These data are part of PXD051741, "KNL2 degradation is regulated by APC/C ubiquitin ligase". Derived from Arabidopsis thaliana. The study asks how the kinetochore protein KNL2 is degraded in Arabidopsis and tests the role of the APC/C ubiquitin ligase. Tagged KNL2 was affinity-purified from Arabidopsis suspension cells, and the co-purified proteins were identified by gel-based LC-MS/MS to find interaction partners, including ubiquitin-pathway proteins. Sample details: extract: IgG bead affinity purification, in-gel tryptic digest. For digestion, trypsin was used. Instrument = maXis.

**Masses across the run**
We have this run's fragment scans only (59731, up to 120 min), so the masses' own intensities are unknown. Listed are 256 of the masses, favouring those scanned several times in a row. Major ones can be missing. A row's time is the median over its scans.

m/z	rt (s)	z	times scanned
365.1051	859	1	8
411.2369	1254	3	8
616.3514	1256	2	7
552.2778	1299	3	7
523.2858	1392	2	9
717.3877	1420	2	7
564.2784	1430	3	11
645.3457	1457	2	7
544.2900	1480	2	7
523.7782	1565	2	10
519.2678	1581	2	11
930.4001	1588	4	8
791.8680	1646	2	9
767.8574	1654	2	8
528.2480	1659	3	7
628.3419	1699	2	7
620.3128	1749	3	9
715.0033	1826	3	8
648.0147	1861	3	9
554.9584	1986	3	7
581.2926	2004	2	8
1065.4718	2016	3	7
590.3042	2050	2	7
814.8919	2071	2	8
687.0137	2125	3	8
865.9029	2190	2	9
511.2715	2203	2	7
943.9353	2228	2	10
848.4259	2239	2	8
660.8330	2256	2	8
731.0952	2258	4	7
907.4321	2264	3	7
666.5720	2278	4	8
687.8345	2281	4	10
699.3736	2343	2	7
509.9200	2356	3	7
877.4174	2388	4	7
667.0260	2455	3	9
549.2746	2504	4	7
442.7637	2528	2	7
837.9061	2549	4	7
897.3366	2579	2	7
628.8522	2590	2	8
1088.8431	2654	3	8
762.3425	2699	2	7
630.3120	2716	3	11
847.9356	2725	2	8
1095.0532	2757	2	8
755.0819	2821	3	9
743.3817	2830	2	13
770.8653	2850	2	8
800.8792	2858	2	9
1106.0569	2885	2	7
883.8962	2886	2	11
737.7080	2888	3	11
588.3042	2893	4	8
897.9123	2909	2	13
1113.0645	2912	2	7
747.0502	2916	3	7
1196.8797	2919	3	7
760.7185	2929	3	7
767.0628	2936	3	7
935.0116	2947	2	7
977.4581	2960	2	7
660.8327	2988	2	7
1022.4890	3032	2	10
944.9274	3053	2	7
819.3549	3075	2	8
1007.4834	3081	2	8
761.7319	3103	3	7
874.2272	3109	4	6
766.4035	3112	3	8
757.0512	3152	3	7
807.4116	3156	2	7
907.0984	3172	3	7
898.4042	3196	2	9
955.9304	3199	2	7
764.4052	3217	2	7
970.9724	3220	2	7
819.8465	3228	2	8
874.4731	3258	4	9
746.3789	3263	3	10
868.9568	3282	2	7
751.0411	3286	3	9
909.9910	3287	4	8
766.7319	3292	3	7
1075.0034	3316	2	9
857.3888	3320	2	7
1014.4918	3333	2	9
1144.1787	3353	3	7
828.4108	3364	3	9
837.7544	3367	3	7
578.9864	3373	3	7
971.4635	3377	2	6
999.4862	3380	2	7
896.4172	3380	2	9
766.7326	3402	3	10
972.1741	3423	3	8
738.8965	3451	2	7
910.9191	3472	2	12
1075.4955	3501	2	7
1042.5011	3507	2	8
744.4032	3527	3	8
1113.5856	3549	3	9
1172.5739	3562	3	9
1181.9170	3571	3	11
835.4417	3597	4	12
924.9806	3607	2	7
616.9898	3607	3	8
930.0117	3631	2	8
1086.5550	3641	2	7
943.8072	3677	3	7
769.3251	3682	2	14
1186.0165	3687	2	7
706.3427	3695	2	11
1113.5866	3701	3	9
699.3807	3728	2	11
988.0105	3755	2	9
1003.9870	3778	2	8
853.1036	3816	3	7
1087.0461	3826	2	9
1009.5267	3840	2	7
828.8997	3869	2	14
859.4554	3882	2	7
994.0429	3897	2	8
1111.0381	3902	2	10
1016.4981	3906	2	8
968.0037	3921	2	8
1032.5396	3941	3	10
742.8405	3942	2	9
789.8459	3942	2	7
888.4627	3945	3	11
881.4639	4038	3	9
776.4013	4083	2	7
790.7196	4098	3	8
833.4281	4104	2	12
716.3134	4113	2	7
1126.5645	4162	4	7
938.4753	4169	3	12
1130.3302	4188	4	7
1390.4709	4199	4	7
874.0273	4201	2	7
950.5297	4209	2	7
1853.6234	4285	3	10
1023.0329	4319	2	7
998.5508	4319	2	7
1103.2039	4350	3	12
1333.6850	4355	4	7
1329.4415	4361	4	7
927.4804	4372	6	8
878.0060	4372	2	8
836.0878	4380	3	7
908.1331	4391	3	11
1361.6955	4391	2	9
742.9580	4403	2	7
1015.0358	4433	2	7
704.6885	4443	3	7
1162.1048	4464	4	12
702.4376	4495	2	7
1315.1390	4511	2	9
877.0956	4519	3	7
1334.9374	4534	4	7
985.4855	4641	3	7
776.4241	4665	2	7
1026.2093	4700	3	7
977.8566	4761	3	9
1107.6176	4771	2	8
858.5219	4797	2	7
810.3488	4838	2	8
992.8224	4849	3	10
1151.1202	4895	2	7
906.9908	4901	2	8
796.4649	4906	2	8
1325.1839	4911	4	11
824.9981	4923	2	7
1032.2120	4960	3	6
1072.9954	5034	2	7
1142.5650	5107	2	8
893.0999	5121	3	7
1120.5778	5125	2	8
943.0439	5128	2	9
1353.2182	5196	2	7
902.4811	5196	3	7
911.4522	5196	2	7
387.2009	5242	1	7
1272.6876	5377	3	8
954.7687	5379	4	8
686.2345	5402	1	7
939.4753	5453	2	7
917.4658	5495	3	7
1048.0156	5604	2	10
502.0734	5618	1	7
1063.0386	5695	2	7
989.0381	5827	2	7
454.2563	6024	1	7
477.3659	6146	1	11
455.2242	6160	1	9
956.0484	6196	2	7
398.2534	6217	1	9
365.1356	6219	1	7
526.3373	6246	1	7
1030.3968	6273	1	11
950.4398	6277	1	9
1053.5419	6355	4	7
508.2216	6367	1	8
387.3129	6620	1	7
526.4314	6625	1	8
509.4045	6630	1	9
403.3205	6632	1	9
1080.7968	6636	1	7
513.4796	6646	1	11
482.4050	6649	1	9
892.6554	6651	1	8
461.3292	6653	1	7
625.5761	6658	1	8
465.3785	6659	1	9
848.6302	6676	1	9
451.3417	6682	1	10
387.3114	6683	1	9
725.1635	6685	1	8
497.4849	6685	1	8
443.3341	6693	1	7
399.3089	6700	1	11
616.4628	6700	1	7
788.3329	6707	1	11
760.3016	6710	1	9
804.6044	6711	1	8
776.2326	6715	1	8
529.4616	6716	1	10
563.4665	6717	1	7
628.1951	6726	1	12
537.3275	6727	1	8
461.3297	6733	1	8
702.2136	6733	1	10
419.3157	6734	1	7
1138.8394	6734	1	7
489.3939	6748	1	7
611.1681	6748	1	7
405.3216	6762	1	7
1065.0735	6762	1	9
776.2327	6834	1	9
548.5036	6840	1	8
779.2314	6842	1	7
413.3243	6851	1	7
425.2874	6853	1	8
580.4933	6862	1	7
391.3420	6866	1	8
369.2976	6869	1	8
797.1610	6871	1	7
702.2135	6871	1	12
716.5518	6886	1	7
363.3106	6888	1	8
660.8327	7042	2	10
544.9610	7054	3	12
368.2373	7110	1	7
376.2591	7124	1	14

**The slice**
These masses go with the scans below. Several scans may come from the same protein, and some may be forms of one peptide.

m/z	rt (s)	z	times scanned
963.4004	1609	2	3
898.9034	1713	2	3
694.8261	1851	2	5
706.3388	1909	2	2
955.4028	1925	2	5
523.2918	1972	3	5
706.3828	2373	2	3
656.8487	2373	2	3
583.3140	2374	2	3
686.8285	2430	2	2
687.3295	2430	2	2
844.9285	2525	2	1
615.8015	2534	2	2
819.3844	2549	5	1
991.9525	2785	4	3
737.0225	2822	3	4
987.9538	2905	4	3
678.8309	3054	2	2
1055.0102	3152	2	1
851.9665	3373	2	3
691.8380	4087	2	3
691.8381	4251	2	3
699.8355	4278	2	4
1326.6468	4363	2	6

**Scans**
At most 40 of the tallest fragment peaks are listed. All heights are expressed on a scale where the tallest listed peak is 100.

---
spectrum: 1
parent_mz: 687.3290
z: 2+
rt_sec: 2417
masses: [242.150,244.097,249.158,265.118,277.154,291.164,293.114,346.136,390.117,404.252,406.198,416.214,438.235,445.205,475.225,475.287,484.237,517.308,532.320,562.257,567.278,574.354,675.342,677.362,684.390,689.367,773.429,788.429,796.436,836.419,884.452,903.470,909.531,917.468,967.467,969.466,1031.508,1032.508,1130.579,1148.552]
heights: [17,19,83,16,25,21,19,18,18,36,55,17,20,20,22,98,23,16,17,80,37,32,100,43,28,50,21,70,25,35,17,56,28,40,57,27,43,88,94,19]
Likeliest peptide: IYEMM[Oxidation]DVALSGK via the M+1 peak [0.98]
Annotation: a(2) at 249.16; b(2) at 277.15; y(3) at 291.16; y(4) at 404.25; b(3) at 406.20; y(9)-H2O^2+ at 475.23; y(5) at 475.29; y(9)^2+ at 484.24; y(6) at 574.35; y(8) at 836.42; y(9) at 967.47; y(10)-CH4SO at 1032.51

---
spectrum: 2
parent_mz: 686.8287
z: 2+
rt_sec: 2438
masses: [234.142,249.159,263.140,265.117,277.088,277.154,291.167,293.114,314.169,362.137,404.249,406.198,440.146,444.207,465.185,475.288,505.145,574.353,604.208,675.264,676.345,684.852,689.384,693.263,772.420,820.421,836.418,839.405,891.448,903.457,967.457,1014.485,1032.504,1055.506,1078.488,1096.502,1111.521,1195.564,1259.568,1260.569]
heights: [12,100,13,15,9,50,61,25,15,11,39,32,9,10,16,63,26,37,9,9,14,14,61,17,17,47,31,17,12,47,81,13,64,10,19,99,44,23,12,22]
Likeliest peptide: IYEMM[Oxidation]DVALSGK [0.65]; alternatively IYEM[Oxidation]MDVALSGK [0.35]
Annotation for the first candidate: a(2) at 249.16; int(YE-CO) at 265.12; b(2) at 277.15; y(3) at 291.17; int(YE) at 293.11; int(M[Oxidation]DV) at 362.14; y(4) at 404.25; b(3) at 406.20; y(5) at 475.29; y(6) at 574.35; y(7) at 689.38; y(8)-CH4SO at 772.42; y(8) at 836.42; y(9)-CH4SO at 903.46; y(9) at 967.46; y(10)-CH4SO at 1032.50; y(10)-H2O at 1078.49; y(10) at 1096.50; y(11)-CH4SO at 1195.56; y(11) at 1259.57

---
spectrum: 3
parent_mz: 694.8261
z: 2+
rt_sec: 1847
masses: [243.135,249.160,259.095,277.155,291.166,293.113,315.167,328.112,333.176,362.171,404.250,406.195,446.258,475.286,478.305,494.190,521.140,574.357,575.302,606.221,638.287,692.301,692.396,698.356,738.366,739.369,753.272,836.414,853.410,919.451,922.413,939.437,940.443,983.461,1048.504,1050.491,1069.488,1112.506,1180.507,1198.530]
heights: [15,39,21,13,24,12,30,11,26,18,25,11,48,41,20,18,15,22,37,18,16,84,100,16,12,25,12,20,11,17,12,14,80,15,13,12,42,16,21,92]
Likeliest peptide: IYEM[Oxidation]M[Oxidation]DVALSGK [0.99]
Annotation: a(2) at 249.16; b(2) at 277.16; y(3) at 291.17; y(4) at 404.25; b(3) at 406.20; y(5) at 475.29; y(6) at 574.36; y(11)^2+ at 638.29; y(8) at 836.41; y(9)-CH4SO at 919.45; y(9) at 983.46; y(10)-CH4SO at 1048.50; y(10) at 1112.51

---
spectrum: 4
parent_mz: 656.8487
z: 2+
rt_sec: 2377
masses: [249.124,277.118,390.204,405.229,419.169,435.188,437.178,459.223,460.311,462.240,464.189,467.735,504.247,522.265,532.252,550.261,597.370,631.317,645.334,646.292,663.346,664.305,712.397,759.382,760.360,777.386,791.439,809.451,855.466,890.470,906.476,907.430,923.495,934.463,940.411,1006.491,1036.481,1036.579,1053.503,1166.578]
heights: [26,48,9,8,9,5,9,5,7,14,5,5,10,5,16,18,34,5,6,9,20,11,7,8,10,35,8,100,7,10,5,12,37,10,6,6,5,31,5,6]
Likeliest peptide: FEINPDHSIIK [0.99]
Annotation: a(2) at 249.12; b(2) at 277.12; b(3) at 390.20; y(7)^2+ at 405.23; int(PDHS) at 437.18; y(4) at 460.31; int(NPDH) at 464.19; b(4) at 504.25; int(PDHSI) at 550.26; y(5) at 597.37; int(PDHSII) at 663.35; y(6) at 712.40; y(7)-H2O at 791.44; y(7) at 809.45; y(8)-NH3 at 906.48; y(8) at 923.50; b(8) at 940.41; b(9)-NH3 at 1036.48; y(9) at 1036.58; b(9) at 1053.50; b(10) at 1166.58

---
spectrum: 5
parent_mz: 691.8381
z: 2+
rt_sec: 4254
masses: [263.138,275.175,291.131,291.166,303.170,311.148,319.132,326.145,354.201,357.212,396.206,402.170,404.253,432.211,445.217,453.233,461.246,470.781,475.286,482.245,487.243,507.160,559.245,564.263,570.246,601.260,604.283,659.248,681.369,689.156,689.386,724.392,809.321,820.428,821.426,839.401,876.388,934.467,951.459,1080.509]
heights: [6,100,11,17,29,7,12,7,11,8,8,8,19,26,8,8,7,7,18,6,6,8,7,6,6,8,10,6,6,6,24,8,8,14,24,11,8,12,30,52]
Relative to scan 3, the neutral mass is about 5.98 Da lighter. Shared peaks include scan 3's y(3), y(4) and y(5).
Likeliest peptide: [Delta:H(2)C(2)]-IYEMMDVALSGK [0.80]
Annotation: a(2) at 275.18; y(3) at 291.17; b(2) at 303.17; y(4) at 404.25; b(3) at 432.21; y(5) at 475.29; int(EMMD) at 507.16; y(7) at 689.39; b(6) at 809.32; y(8) at 820.43; y(9) at 951.46; y(10) at 1080.51

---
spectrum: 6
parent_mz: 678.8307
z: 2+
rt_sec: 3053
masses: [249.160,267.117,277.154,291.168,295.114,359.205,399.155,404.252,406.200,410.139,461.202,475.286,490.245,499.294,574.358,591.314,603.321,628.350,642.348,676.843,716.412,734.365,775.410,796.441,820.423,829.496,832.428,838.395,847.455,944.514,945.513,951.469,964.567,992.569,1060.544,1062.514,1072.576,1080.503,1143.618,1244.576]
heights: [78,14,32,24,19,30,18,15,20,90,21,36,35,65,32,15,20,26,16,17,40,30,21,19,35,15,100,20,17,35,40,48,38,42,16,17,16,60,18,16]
Against scan 3, this peptide measures about 31.99 Da lighter. Recurring here: scan 3's b(2), b(3), y(3), y(4), y(5) and y(6). Shifted by that mass: scan 3's y(9) to 951.47, y(10) to 1080.50.
Likeliest peptide: IYEMMDVALSGK [0.99]
Annotation: a(2) at 249.16; b(2) at 277.15; y(3) at 291.17; y(4) at 404.25; b(3) at 406.20; y(5) at 475.29; y(6) at 574.36; y(8) at 820.42; y(9) at 951.47; y(10)-H2O at 1062.51; y(10) at 1080.50
Probable co-eluting peptide: M[Oxidation]FDLGFEPQVR, charge 2, m/z 677.83; its peaks: b(2) at 295.11; b(3) at 410.14; y(6) at 775.41; y(8) at 945.51; y(9) at 1060.54

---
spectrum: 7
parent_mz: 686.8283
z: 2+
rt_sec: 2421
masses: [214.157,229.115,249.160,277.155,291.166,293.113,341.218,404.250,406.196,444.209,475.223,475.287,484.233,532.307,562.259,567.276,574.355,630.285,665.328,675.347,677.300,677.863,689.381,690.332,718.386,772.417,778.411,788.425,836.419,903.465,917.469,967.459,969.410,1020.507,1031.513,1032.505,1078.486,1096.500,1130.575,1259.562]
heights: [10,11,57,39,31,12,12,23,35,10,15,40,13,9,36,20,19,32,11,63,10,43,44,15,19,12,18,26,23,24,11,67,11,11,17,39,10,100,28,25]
Against scan 3, the neutral mass is about 16.00 Da lighter. The peaks in common include scan 3's b(2), b(3), y(3), y(4), y(5), y(6) and y(8). Shifted by that mass, divided by the ion's charge: scan 3's y(9) to 967.46, y(10) to 1096.50, y(11)^2+ to 630.29.
Likeliest peptide: IYEMM[Oxidation]DVALSGK [0.99]
Annotation: a(2) at 249.16; b(2) at 277.16; y(3) at 291.17; int(YE) at 293.11; y(4) at 404.25; b(3) at 406.20; y(9)-H2O^2+ at 475.22; y(5) at 475.29; y(9)^2+ at 484.23; y(6) at 574.36; y(11)^2+ at 630.29; y(7) at 689.38; y(8)-CH4SO at 772.42; y(8) at 836.42; y(9)-CH4SO at 903.47; y(9) at 967.46; b(8) at 969.41; y(10)-CH4SO at 1032.51; y(10)-H2O at 1078.49; y(10) at 1096.50; y(11) at 1259.56

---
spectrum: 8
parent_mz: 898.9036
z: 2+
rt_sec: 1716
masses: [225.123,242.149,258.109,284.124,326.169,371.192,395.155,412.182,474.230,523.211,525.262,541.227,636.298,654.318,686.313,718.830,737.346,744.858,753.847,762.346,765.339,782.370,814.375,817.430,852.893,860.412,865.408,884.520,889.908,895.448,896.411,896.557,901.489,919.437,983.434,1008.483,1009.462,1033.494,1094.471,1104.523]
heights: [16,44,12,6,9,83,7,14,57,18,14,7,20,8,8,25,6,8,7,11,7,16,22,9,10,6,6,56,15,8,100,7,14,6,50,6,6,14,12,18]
Likeliest peptide: WSSPEVQPQQQQM[Oxidation]AH [0.75]
Annotation: b(6) at 686.31; y(12)^2+ at 718.83; y(13)^2+ at 762.35; b(7) at 814.38; y(8)-CH4SO at 919.44; y(8) at 983.43; y(9)-NH3 at 1094.47

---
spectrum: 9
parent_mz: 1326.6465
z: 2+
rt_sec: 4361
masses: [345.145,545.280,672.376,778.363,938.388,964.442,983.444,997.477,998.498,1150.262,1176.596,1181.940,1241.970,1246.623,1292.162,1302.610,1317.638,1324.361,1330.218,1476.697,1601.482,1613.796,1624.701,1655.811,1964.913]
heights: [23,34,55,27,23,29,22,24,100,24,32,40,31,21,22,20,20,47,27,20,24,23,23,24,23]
Likeliest peptide: AIDLMYDAALVSSGFTPDNPAELGGK [0.60]
Annotation: b(9) at 964.44; y(10) at 997.48; b(11) at 1176.60; y(13) at 1302.61; prec-H2O^2+ at 1317.64; y(15) at 1476.70; b(16) at 1655.81; b(19)-NH3 at 1964.91

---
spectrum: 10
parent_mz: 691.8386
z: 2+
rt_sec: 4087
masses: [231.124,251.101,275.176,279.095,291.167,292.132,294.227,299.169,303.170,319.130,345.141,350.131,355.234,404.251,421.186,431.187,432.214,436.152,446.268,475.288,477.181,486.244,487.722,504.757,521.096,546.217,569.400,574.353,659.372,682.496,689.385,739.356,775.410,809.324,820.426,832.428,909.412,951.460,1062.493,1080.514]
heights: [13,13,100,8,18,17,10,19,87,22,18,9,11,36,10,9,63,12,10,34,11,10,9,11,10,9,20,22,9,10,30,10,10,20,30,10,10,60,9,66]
Compared with scan 6, this peptide measures about 26.02 Da heavier. The peaks in common include that scan's y(3), y(4), y(5), y(6), y(8), y(9) and y(10). Shifted by that mass: that scan's b(2) to 303.17, b(3) to 432.21.
Likeliest peptide: [Delta:H(2)C(2)]-IYEMMDVALSGK [0.85]
Annotation: a(2) at 275.18; y(3) at 291.17; b(2) at 303.17; y(4) at 404.25; b(3) at 432.21; y(5) at 475.29; y(6) at 574.35; y(7) at 689.39; b(6) at 809.32; y(8) at 820.43; y(9) at 951.46; y(10)-H2O at 1062.49; y(10) at 1080.51

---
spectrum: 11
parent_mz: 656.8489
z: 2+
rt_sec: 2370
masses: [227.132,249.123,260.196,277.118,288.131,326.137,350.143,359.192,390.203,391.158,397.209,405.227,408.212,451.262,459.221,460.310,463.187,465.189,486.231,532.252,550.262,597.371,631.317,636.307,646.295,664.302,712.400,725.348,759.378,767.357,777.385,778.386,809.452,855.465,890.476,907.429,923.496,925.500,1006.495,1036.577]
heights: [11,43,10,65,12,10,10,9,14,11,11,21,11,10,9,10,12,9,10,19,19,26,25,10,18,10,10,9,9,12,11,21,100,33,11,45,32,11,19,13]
The same precursor as scan 4 and at about the same time. The peaks in common include that scan's b(3), y(4), y(5), y(6), y(7), y(7)^2+, y(8) and y(9).
Likeliest peptide: FEINPDHSIIK [0.99]
Annotation: a(2) at 249.12; y(2) at 260.20; b(2) at 277.12; int(PDH) at 350.14; b(3) at 390.20; y(7)^2+ at 405.23; y(4) at 460.31; b(4)-H2O at 486.23; int(PDHSI) at 550.26; y(5) at 597.37; y(6) at 712.40; y(7) at 809.45; y(8) at 923.50; y(9) at 1036.58

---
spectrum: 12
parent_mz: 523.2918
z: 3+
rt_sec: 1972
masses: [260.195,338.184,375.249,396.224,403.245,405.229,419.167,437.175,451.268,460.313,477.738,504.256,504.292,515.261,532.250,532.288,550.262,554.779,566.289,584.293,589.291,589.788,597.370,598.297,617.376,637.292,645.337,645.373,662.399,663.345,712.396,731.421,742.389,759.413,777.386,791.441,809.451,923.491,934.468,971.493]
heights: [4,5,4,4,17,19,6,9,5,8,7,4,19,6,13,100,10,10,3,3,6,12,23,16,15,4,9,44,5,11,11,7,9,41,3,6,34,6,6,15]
Against scan 11, the neutral mass is about 255.17 Da heavier. Shared peaks include scan 11's y(2), y(4), y(5), y(6), y(7), y(7)^2+ and y(8). Shifted by that mass: scan 11's b(2) to 532.29 (b(4) here), b(3) to 645.37 (b(5) here).
Likeliest peptide: RVFEINPDHSIIK [0.99]
Annotation: y(2) at 260.20; int(HSI) at 338.18; a(3) at 375.25; y(7)-H2O^2+ at 396.22; b(3) at 403.25; y(7)^2+ at 405.23; int(PDHS) at 437.18; int(HSII) at 451.27; y(4) at 460.31; b(8)-NH3^2+ at 477.74; a(4) at 504.29; b(4)-NH3 at 515.26; b(4) at 532.29; int(PDHSI) at 550.26; b(9)^2+ at 554.78; b(10)-H2O^2+ at 589.29; b(10)-NH3^2+ at 589.79; y(5) at 597.37; b(10)^2+ at 598.30; a(5) at 617.38; b(5) at 645.37; int(PDHSII) at 663.35; y(6) at 712.40; a(6) at 731.42; b(6)-NH3 at 742.39; b(6) at 759.41; y(7)-H2O at 791.44; y(7) at 809.45; y(8) at 923.49; b(8) at 971.49

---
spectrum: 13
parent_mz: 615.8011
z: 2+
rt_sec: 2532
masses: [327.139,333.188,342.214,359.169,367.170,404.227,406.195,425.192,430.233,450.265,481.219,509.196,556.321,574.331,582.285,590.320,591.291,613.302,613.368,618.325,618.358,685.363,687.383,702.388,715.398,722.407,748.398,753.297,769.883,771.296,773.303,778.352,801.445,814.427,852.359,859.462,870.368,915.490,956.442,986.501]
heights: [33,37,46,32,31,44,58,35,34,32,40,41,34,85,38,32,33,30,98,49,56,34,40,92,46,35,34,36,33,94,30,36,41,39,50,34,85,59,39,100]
Likeliest peptide: no reliable match

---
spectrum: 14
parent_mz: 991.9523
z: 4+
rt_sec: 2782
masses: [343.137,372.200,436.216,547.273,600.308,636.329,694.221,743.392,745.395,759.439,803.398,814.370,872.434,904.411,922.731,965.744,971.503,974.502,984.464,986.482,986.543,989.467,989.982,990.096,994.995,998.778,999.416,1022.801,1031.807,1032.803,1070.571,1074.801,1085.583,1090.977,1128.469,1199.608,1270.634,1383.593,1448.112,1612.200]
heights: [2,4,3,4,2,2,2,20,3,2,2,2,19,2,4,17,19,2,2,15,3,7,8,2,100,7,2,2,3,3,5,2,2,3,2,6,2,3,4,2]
Likeliest peptide: WSSPEVQPQQQQM[Oxidation]AHSHDAETFEAEVVEPVEVDGK [0.60]
Annotation: b(3)-H2O at 343.14; y(7)^2+ at 372.20; y(5) at 547.27; y(11)^2+ at 600.31; y(7) at 743.39; b(7) at 814.37; y(8) at 872.43; b(24)^3+ at 922.73; b(25)^3+ at 965.74; y(9) at 971.50; y(10) at 1070.57; b(28)^3+ at 1074.80; y(11) at 1199.61; b(24)^2+ at 1383.59; b(25)^2+ at 1448.11

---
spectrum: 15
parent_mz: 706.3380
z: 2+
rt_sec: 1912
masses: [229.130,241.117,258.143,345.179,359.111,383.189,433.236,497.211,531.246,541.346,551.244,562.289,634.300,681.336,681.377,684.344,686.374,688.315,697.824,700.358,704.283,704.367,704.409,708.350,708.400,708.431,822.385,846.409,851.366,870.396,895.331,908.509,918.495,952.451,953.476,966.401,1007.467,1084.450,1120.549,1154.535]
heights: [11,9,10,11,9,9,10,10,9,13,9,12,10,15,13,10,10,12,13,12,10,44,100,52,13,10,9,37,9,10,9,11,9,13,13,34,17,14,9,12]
Likeliest peptide: KEFGQTC[Carbamidomethyl]DWIK [0.99]
Annotation: b(2)-NH3 at 241.12; b(2) at 258.14; prec-NH3^2+ at 697.82; y(6) at 822.39; b(7) at 851.37; b(8) at 966.40; y(8) at 1007.47; y(9) at 1154.54

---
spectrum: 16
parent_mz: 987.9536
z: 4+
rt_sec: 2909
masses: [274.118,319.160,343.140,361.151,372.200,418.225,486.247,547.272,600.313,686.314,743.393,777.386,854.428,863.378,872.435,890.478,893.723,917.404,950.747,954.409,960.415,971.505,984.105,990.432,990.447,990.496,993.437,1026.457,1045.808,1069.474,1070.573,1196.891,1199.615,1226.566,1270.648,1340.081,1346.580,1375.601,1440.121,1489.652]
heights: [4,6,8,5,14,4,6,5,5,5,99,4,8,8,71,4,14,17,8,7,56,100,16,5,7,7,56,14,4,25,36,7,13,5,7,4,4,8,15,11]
Likeliest peptide: WSSPEVQPQQQQMAHSHDAETFEAEVVEPVEVDGK [0.90]
Annotation: b(2) at 274.12; y(3) at 319.16; b(3)-H2O at 343.14; b(3) at 361.15; y(7)^2+ at 372.20; y(4) at 418.23; y(5) at 547.27; y(11)^2+ at 600.31; b(6) at 686.31; y(7) at 743.39; y(8)-H2O at 854.43; y(8) at 872.44; b(23)^3+ at 893.72; b(24)^3+ at 917.40; b(25)^3+ at 960.42; y(9) at 971.51; b(26)^3+ at 993.44; b(27)^3+ at 1026.46; y(28)^3+ at 1045.81; b(28)^3+ at 1069.47; y(10) at 1070.57; y(32)^3+ at 1196.89; y(11) at 1199.62; y(12) at 1270.65; b(23)^2+ at 1340.08; b(24)^2+ at 1375.60; b(25)^2+ at 1440.12; b(26)^2+ at 1489.65

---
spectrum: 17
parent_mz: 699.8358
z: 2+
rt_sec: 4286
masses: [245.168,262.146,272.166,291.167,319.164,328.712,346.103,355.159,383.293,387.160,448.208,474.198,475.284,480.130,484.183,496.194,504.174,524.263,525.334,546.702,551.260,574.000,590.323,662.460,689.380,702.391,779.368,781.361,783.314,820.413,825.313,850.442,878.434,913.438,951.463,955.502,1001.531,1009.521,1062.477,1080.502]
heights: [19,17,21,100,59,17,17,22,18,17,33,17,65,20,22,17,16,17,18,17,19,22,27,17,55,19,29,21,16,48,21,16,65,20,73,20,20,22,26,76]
Relative to scan 6, the neutral mass is about 42.01 Da heavier. Shared peaks include scan 6's y(3), y(5), y(8), y(9) and y(10). Moved by the same mass: scan 6's b(2) to 319.16, b(3) to 448.21.
Likeliest peptide: [Acetyl]-IYEMMDVALSGK [0.65]
Annotation: y(3) at 291.17; b(2) at 319.16; b(3) at 448.21; y(5) at 475.28; y(7) at 689.38; y(8) at 820.41; b(6) at 825.31; y(9) at 951.46; y(10)-H2O at 1062.48; y(10) at 1080.50

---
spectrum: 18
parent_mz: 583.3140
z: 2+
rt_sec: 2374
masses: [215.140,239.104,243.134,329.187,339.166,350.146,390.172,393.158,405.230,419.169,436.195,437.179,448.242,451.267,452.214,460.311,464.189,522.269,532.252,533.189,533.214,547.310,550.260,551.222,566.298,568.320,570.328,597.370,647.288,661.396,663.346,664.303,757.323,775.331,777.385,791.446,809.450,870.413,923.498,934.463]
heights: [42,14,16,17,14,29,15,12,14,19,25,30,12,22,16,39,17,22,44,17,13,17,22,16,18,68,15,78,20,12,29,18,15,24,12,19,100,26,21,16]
Relative to scan 4, the neutral mass is about 147.07 Da lighter. The peaks in common include that scan's y(4), y(5), y(7), y(7)^2+ and y(8). Moved by the same mass: scan 4's b(3) to 243.13 (b(2) here).
Likeliest peptide: EINPDHSIIK [0.70]
Annotation: a(2) at 215.14; b(2) at 243.13; b(3)-H2O at 339.17; int(PDH) at 350.15; y(7)^2+ at 405.23; int(PDHS) at 437.18; int(HSII) at 451.27; y(4) at 460.31; int(NPDH) at 464.19; int(PDHSI) at 550.26; y(5) at 597.37; int(PDHSII) at 663.35; b(7)-H2O at 775.33; y(7)-H2O at 791.45; y(7) at 809.45; y(8) at 923.50

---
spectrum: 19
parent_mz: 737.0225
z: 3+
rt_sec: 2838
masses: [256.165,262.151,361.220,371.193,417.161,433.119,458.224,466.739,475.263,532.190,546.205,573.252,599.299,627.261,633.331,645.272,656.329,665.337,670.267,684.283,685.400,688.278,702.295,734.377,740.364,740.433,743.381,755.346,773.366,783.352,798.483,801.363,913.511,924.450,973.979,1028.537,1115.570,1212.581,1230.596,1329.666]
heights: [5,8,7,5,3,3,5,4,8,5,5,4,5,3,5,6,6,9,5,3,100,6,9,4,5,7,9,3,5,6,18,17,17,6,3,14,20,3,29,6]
Likeliest peptide: DFVDISKEDLDLGDKNEEK [0.60]
Annotation: y(8)-NH3^2+ at 458.22; y(8)^2+ at 466.74; b(14)-NH3^2+ at 773.37; y(7)-H2O at 801.36; y(16)^2+ at 924.45; y(17)^2+ at 973.98

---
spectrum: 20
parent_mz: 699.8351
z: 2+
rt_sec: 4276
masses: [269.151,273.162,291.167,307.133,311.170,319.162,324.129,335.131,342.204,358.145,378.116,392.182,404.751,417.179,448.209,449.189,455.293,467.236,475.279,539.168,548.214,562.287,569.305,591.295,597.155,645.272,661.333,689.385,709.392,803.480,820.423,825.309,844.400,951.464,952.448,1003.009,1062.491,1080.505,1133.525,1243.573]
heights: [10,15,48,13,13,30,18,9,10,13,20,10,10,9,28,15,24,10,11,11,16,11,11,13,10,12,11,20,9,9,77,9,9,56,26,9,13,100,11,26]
Compared with scan 6, this peptide measures about 42.01 Da heavier. The peaks in common include that scan's y(3), y(5), y(8), y(9) and y(10). Moved by the same mass: that scan's b(2) to 319.16, b(3) to 448.21.
Likeliest peptide: [Acetyl]-IYEMMDVALSGK [0.80]
Annotation: y(3) at 291.17; b(2) at 319.16; int(MMD) at 378.12; int(MDVA) at 417.18; b(3) at 448.21; y(9)-H2O^2+ at 467.24; y(5) at 475.28; y(7) at 689.39; y(8) at 820.42; b(6) at 825.31; y(9) at 951.46; y(10)-H2O at 1062.49; y(10) at 1080.51; y(11) at 1243.57

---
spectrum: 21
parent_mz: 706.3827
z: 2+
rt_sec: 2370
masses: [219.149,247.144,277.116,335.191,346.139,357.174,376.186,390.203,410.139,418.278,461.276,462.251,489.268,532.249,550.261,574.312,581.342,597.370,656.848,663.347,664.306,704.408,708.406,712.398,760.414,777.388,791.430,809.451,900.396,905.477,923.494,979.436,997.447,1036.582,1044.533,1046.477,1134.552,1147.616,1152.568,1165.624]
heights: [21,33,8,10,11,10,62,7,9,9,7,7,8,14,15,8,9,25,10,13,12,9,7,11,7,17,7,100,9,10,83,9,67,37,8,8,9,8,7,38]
Relative to scan 11, this peptide measures about 99.07 Da heavier. Recurring here: that scan's y(5), y(6), y(7), y(8) and y(9). Shifted by that mass: that scan's b(2) to 376.19 (b(3) here), b(3) to 489.27 (b(4) here).
Likeliest peptide: VFEINPDHSIIK [0.99]
Annotation: a(2) at 219.15; b(2) at 247.14; int(FE) at 277.12; int(EIN) at 357.17; b(3) at 376.19; int(FEI) at 390.20; a(4) at 461.28; y(8)^2+ at 462.25; b(4) at 489.27; int(PDHSI) at 550.26; y(10)-H2O^2+ at 574.31; y(5) at 597.37; y(11)^2+ at 656.85; int(PDHSII) at 663.35; y(6) at 712.40; y(7) at 809.45; y(8)-H2O at 905.48; y(8) at 923.49; y(9) at 1036.58; b(10)-H2O at 1134.55; y(10)-H2O at 1147.62; b(10) at 1152.57; y(10) at 1165.62

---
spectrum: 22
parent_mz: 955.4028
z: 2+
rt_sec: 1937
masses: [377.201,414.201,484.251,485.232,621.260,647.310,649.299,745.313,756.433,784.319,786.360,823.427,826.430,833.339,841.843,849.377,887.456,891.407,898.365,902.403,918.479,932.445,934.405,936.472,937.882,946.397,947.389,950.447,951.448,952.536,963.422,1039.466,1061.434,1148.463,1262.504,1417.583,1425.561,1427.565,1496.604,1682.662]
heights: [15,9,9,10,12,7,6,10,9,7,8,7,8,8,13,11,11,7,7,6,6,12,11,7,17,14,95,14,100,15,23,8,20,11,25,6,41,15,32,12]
Likeliest peptide: NIN[Deamidated]AAYNSNPNDEDAMR [0.85]; alternatively N[Deamidated]INAAYNSNPNDEDAMR [0.10]
Annotation for the first candidate: y(3) at 377.20; b(4) at 414.20; b(5) at 485.23; y(5) at 621.26; b(7)-NH3 at 745.31; y(14)^2+ at 784.32; y(15)-NH3^2+ at 833.34; y(15)^2+ at 841.84; b(8) at 849.38; y(16)^2+ at 898.37; prec-H2O^2+ at 946.40; y(8) at 947.39; b(9) at 963.42; y(9) at 1061.43; y(10) at 1148.46; y(11) at 1262.50; y(12) at 1425.56; y(13) at 1496.60; y(15) at 1682.66

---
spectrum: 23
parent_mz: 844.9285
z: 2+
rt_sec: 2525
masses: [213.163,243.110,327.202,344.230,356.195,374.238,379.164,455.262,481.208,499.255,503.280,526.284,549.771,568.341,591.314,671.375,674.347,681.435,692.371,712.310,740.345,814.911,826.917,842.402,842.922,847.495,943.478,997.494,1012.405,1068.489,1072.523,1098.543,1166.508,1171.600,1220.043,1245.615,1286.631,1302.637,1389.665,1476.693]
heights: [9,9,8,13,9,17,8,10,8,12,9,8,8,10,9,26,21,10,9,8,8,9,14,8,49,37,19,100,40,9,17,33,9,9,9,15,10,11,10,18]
Likeliest peptide: LVSSGFTPDNPAELGGK [0.99]
Annotation: b(2) at 213.16; y(4) at 374.24; int(SSGF) at 379.16; y(10)^2+ at 499.26; y(5) at 503.28; y(11)^2+ at 549.77; b(6) at 591.31; y(7) at 671.38; b(7)-H2O at 674.35; b(7) at 692.37; y(10) at 997.49; y(11) at 1098.54; y(12) at 1245.62; y(13) at 1302.64; y(14) at 1389.67; y(15) at 1476.69

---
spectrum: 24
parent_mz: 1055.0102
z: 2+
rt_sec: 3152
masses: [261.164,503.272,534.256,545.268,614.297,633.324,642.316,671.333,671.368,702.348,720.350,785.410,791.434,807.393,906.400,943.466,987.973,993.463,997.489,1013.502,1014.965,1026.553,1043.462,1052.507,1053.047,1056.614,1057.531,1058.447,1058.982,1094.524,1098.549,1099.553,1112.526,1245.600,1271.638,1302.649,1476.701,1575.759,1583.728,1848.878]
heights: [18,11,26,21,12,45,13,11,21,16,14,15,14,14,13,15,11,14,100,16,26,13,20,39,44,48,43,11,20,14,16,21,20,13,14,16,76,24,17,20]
Relative to scan 23, this peptide measures about 420.16 Da heavier. Recurring here: that scan's y(7), y(10), y(11), y(12), y(13) and y(15). Shifted by that mass: scan 23's b(2) to 633.32 (b(6) here), b(7) to 1112.53 (b(11) here).
Likeliest peptide: YDAALVSSGFTPDNPAELGGK [0.99]
Annotation: b(5) at 534.26; y(12)-H2O^2+ at 614.30; b(6) at 633.32; y(7) at 671.37; b(7)-H2O at 702.35; b(7) at 720.35; y(8) at 785.41; b(8) at 807.39; b(10)-H2O at 993.46; y(10) at 997.49; b(11)-H2O at 1094.52; y(11) at 1098.55; y(11) iso1 at 1099.55; b(11) at 1112.53; y(12) at 1245.60; y(13) at 1302.65; y(15) at 1476.70; y(16) at 1575.76; b(18) at 1848.88

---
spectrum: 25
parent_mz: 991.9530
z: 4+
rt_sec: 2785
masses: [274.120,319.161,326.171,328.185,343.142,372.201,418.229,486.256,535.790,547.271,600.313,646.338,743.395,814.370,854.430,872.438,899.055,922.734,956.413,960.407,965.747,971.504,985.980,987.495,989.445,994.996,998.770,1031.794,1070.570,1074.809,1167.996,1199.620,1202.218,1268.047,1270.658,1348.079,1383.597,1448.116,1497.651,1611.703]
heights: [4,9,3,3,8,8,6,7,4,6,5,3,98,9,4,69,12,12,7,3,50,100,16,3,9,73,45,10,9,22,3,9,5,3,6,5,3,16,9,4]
Against scan 16, the neutral mass is about 16.00 Da heavier. Shared peaks include that scan's y(7), y(7)^2+, y(8), y(9), y(10), y(11), y(11)^2+ and y(12). Shifted by that mass, divided by the ion's charge: scan 16's b(23)^2+ to 1348.08, b(23)^3+ to 899.06, b(24)^2+ to 1383.60, b(24)^3+ to 922.73, b(25)^2+ to 1448.12.
Likeliest peptide: WSSPEVQPQQQQM[Oxidation]AHSHDAETFEAEVVEPVEVDGK [0.90]
Annotation: b(2) at 274.12; y(3) at 319.16; int(PEV) at 326.17; int(EVV) at 328.19; b(3)-H2O at 343.14; y(7)^2+ at 372.20; y(4) at 418.23; y(9)^2+ at 486.26; y(10)^2+ at 535.79; y(5) at 547.27; y(11)^2+ at 600.31; y(6) at 646.34; y(7) at 743.40; b(7) at 814.37; y(8)-H2O at 854.43; y(8) at 872.44; b(23)^3+ at 899.06; b(24)^3+ at 922.73; b(25)^3+ at 965.75; y(9) at 971.50; b(26)^3+ at 998.77; b(27)^3+ at 1031.79; y(10) at 1070.57; b(28)^3+ at 1074.81; y(11) at 1199.62; y(32)^3+ at 1202.22; y(12) at 1270.66; b(23)^2+ at 1348.08; b(24)^2+ at 1383.60; b(25)^2+ at 1448.12; b(26)^2+ at 1497.65; b(28)^2+ at 1611.70

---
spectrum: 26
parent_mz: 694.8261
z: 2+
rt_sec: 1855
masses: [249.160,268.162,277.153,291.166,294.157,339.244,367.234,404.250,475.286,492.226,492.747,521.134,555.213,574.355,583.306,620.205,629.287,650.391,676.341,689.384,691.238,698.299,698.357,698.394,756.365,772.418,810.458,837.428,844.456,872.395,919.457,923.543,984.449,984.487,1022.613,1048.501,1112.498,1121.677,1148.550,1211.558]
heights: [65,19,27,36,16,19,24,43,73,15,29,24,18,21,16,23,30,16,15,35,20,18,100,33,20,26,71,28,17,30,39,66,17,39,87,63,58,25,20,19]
Same precursor as scan 3 and at about the same time. The peaks in common include scan 3's b(2), y(3), y(4), y(5), y(6) and y(10).
Likeliest peptide: IYEM[Oxidation]M[Oxidation]DVALSGK [0.99]
Annotation: a(2) at 249.16; b(2) at 277.15; y(3) at 291.17; y(4) at 404.25; y(5) at 475.29; y(9)^2+ at 492.23; y(6) at 574.36; y(7) at 689.38; y(8)-CH4SO at 772.42; y(9)-CH4SO at 919.46; y(10)-CH4SO at 1048.50; y(10) at 1112.50; y(11)-CH4SO at 1211.56

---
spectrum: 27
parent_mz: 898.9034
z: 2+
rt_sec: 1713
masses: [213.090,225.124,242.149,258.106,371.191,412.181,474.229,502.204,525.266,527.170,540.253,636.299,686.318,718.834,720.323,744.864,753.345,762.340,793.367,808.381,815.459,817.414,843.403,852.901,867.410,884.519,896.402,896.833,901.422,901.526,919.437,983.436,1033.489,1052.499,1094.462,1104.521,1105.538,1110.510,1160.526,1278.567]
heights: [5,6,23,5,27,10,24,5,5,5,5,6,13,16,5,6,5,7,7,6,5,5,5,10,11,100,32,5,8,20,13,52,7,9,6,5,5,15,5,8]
Likeliest peptide: WSSPEVQPQQQQM[Oxidation]AH [0.80]
Annotation: y(4) at 502.20; b(6) at 686.32; y(12)^2+ at 718.83; y(13)-H2O^2+ at 753.35; y(13)^2+ at 762.34; y(8)-CH4SO at 919.44; y(8) at 983.44; y(9)-NH3 at 1094.46; b(11)-NH3 at 1278.57

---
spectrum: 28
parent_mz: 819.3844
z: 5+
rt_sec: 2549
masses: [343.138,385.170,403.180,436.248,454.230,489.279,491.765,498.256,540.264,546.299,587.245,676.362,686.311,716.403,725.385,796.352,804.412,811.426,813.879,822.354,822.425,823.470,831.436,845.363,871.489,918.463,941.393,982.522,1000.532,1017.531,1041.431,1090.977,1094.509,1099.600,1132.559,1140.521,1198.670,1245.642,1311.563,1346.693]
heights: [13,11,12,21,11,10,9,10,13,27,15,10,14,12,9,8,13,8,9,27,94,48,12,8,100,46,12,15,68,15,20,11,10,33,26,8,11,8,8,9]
Relative to scan 25, the neutral mass is about 128.10 Da heavier. Shifted by that mass, divided by the ion's charge: that scan's y(7) to 871.49 (y(8) here), y(7)^2+ to 436.25 (y(8)^2+ here), y(8) to 1000.53 (y(9) here), y(9) to 1099.60 (y(10) here), y(10) to 1198.67 (y(11) here).
Likeliest peptide: WSSPEVQPQQQQM[Oxidation]AHSHDAETFEAEVVEPVEVDGKK [0.60]
Annotation: b(3)-H2O at 343.14; y(8)^2+ at 436.25; int(PEVQ) at 454.23; y(9)-H2O^2+ at 491.77; int(PVEVD) at 540.26; b(5) at 587.25; b(6) at 686.31; y(8) at 871.49; y(9)-H2O at 982.52; y(9) at 1000.53; y(10) at 1099.60; y(11) at 1198.67

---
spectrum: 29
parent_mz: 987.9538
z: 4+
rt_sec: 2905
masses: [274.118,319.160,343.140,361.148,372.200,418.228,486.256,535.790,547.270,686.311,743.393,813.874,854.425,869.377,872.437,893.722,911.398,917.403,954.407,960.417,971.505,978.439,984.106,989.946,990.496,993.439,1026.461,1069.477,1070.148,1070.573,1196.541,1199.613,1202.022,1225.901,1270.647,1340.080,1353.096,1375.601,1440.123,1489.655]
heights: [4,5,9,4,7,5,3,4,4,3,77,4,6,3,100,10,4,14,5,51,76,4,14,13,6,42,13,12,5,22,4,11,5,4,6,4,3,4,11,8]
The same precursor as scan 16 and at about the same time. Recurring here: that scan's y(5), y(7), y(7)^2+, y(8), y(9), y(10), y(11) and y(12).
Likeliest peptide: WSSPEVQPQQQQMAHSHDAETFEAEVVEPVEVDGK [0.90]
Annotation: b(2) at 274.12; y(3) at 319.16; b(3)-H2O at 343.14; b(3) at 361.15; y(7)^2+ at 372.20; y(4) at 418.23; y(9)^2+ at 486.26; y(10)^2+ at 535.79; y(5) at 547.27; b(6) at 686.31; y(7) at 743.39; y(8)-H2O at 854.43; y(8) at 872.44; b(23)^3+ at 893.72; b(24)^3+ at 917.40; b(25)^3+ at 960.42; y(9) at 971.51; b(26)^3+ at 993.44; b(27)^3+ at 1026.46; b(28)^3+ at 1069.48; y(10) at 1070.57; y(11) at 1199.61; b(21)^2+ at 1202.02; y(33)^3+ at 1225.90; y(12) at 1270.65; b(23)^2+ at 1340.08; b(24)^2+ at 1375.60; b(25)^2+ at 1440.12; b(26)^2+ at 1489.66

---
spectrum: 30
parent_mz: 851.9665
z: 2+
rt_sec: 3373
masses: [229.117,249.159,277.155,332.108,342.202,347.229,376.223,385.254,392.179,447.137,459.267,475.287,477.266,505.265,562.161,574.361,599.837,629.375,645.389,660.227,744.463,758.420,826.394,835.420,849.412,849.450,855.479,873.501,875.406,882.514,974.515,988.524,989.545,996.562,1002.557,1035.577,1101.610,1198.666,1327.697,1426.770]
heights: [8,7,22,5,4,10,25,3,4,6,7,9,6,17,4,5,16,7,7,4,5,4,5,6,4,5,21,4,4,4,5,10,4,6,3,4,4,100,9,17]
Likeliest peptide: YLVEPIDEVAVQSLK [0.99]
Annotation: int(VE) at 229.12; a(2) at 249.16; b(2) at 277.16; int(LVE) at 342.20; y(3) at 347.23; b(3) at 376.22; y(4) at 475.29; b(4) at 505.27; y(5) at 574.36; y(11)^2+ at 599.84; y(6) at 645.39; y(7) at 744.46; y(8)-H2O at 855.48; y(8) at 873.50; y(9) at 988.52; y(10) at 1101.61; y(11) at 1198.67; y(12) at 1327.70; y(13) at 1426.77

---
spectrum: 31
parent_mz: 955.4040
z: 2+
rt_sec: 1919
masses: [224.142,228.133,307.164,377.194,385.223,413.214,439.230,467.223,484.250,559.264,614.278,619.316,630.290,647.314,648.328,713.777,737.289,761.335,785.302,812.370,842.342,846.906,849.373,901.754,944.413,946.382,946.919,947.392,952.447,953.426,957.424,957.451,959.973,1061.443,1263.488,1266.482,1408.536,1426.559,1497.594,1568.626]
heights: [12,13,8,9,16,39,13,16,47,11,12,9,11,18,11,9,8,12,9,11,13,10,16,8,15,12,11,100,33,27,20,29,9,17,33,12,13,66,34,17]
The same precursor as scan 22 and at about the same time. A modification may sit on another residue here, which would move the fragments between the two sites. Shared peaks include that scan's b(8), y(3), y(8) and y(9).
Likeliest peptide: NINAAYN[Deamidated]SNPNDEDAMR [0.85]; alternatively NINAAYNSN[Deamidated]PNDEDAMR [0.10]
Annotation for the first candidate: b(2) at 228.13; y(3) at 377.19; b(4) at 413.21; b(5)-NH3 at 467.22; b(5) at 484.25; a(6) at 619.32; b(6)-NH3 at 630.29; b(6) at 647.31; y(12)^2+ at 713.78; b(8) at 849.37; prec-H2O^2+ at 946.38; y(8) at 947.39; y(9) at 1061.44; y(11) at 1263.49; y(12)-H2O at 1408.54; y(12) at 1426.56; y(13) at 1497.59; y(14) at 1568.63

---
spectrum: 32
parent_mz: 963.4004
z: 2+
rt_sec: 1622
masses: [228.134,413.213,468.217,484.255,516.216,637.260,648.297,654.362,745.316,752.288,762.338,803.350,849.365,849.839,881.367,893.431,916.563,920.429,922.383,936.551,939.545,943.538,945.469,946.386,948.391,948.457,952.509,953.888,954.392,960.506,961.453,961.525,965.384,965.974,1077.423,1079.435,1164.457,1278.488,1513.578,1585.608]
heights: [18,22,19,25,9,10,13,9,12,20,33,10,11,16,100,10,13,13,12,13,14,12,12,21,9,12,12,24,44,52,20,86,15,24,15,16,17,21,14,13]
Likeliest peptide: unassigned

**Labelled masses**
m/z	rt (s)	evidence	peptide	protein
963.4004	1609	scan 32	not assigned	-
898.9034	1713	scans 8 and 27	WSSPEVQPQQQQM[Oxidation]AH (uncertain)	HSP90-6, if the peptide is right
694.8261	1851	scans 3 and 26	IYEM[Oxidation]M[Oxidation]DVALSGK	HSP90-6
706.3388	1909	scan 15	KEFGQTC[Carbamidomethyl]DWIK	HSP90-6
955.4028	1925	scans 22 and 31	NIN[Deamidated]AAYNSNPNDEDAMR (site uncertain)	HSP90-6
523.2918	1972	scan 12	RVFEINPDHSIIK	HSP90-6
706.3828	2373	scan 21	VFEINPDHSIIK	HSP90-6
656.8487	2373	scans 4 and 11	FEINPDHSIIK	HSP90-6
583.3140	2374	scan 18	EINPDHSIIK (uncertain)	HSP90-6, if the peptide is right
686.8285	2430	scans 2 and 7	IYEMM[Oxidation]DVALSGK	HSP90-6
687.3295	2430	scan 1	IYEMM[Oxidation]DVALSGK via the M+1 peak	HSP90-6
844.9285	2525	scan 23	LVSSGFTPDNPAELGGK	HSP90-6
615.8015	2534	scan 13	not assigned	-
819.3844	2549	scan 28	WSSPEVQPQQQQM[Oxidation]AHSHDAETFEAEVVEPVEVDGKK (uncertain)	HSP90-6, if the peptide is right
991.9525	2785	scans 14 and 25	WSSPEVQPQQQQM[Oxidation]AHSHDAETFEAEVVEPVEVDGK	HSP90-6
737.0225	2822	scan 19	DFVDISKEDLDLGDKNEEK (uncertain)	HSP90-6, if the peptide is right
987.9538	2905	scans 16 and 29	WSSPEVQPQQQQMAHSHDAETFEAEVVEPVEVDGK	HSP90-6
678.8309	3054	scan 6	IYEMMDVALSGK	HSP90-6
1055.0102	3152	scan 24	YDAALVSSGFTPDNPAELGGK	HSP90-6
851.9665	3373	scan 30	YLVEPIDEVAVQSLK	HSP90-6
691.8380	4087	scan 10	[Delta:H(2)C(2)]-IYEMMDVALSGK	HSP90-6
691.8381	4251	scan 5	[Delta:H(2)C(2)]-IYEMMDVALSGK (uncertain)	HSP90-6, if the peptide is right
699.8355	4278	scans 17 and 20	[Acetyl]-IYEMMDVALSGK (uncertain)	HSP90-6, if the peptide is right
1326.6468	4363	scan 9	AIDLMYDAALVSSGFTPDNPAELGGK (uncertain)	HSP90-6, if the peptide is right

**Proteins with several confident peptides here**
- Scans 1, 2, 3, 4, 6, 7, 10, 11, 12, 15, 16, 21, 22, 23, 24, 25, 26, 29, 30 and 31: 10 peptides of Heat shock protein 90-6, mitochondrial (HSP90-6, F4JFN3). These scans cover residues 586-600, 630-640, 696-725 and 731-798 of its 799 residues. Scans 5, 8, 9, 14, 17, 18, 19, 20, 27 and 28 may belong here too.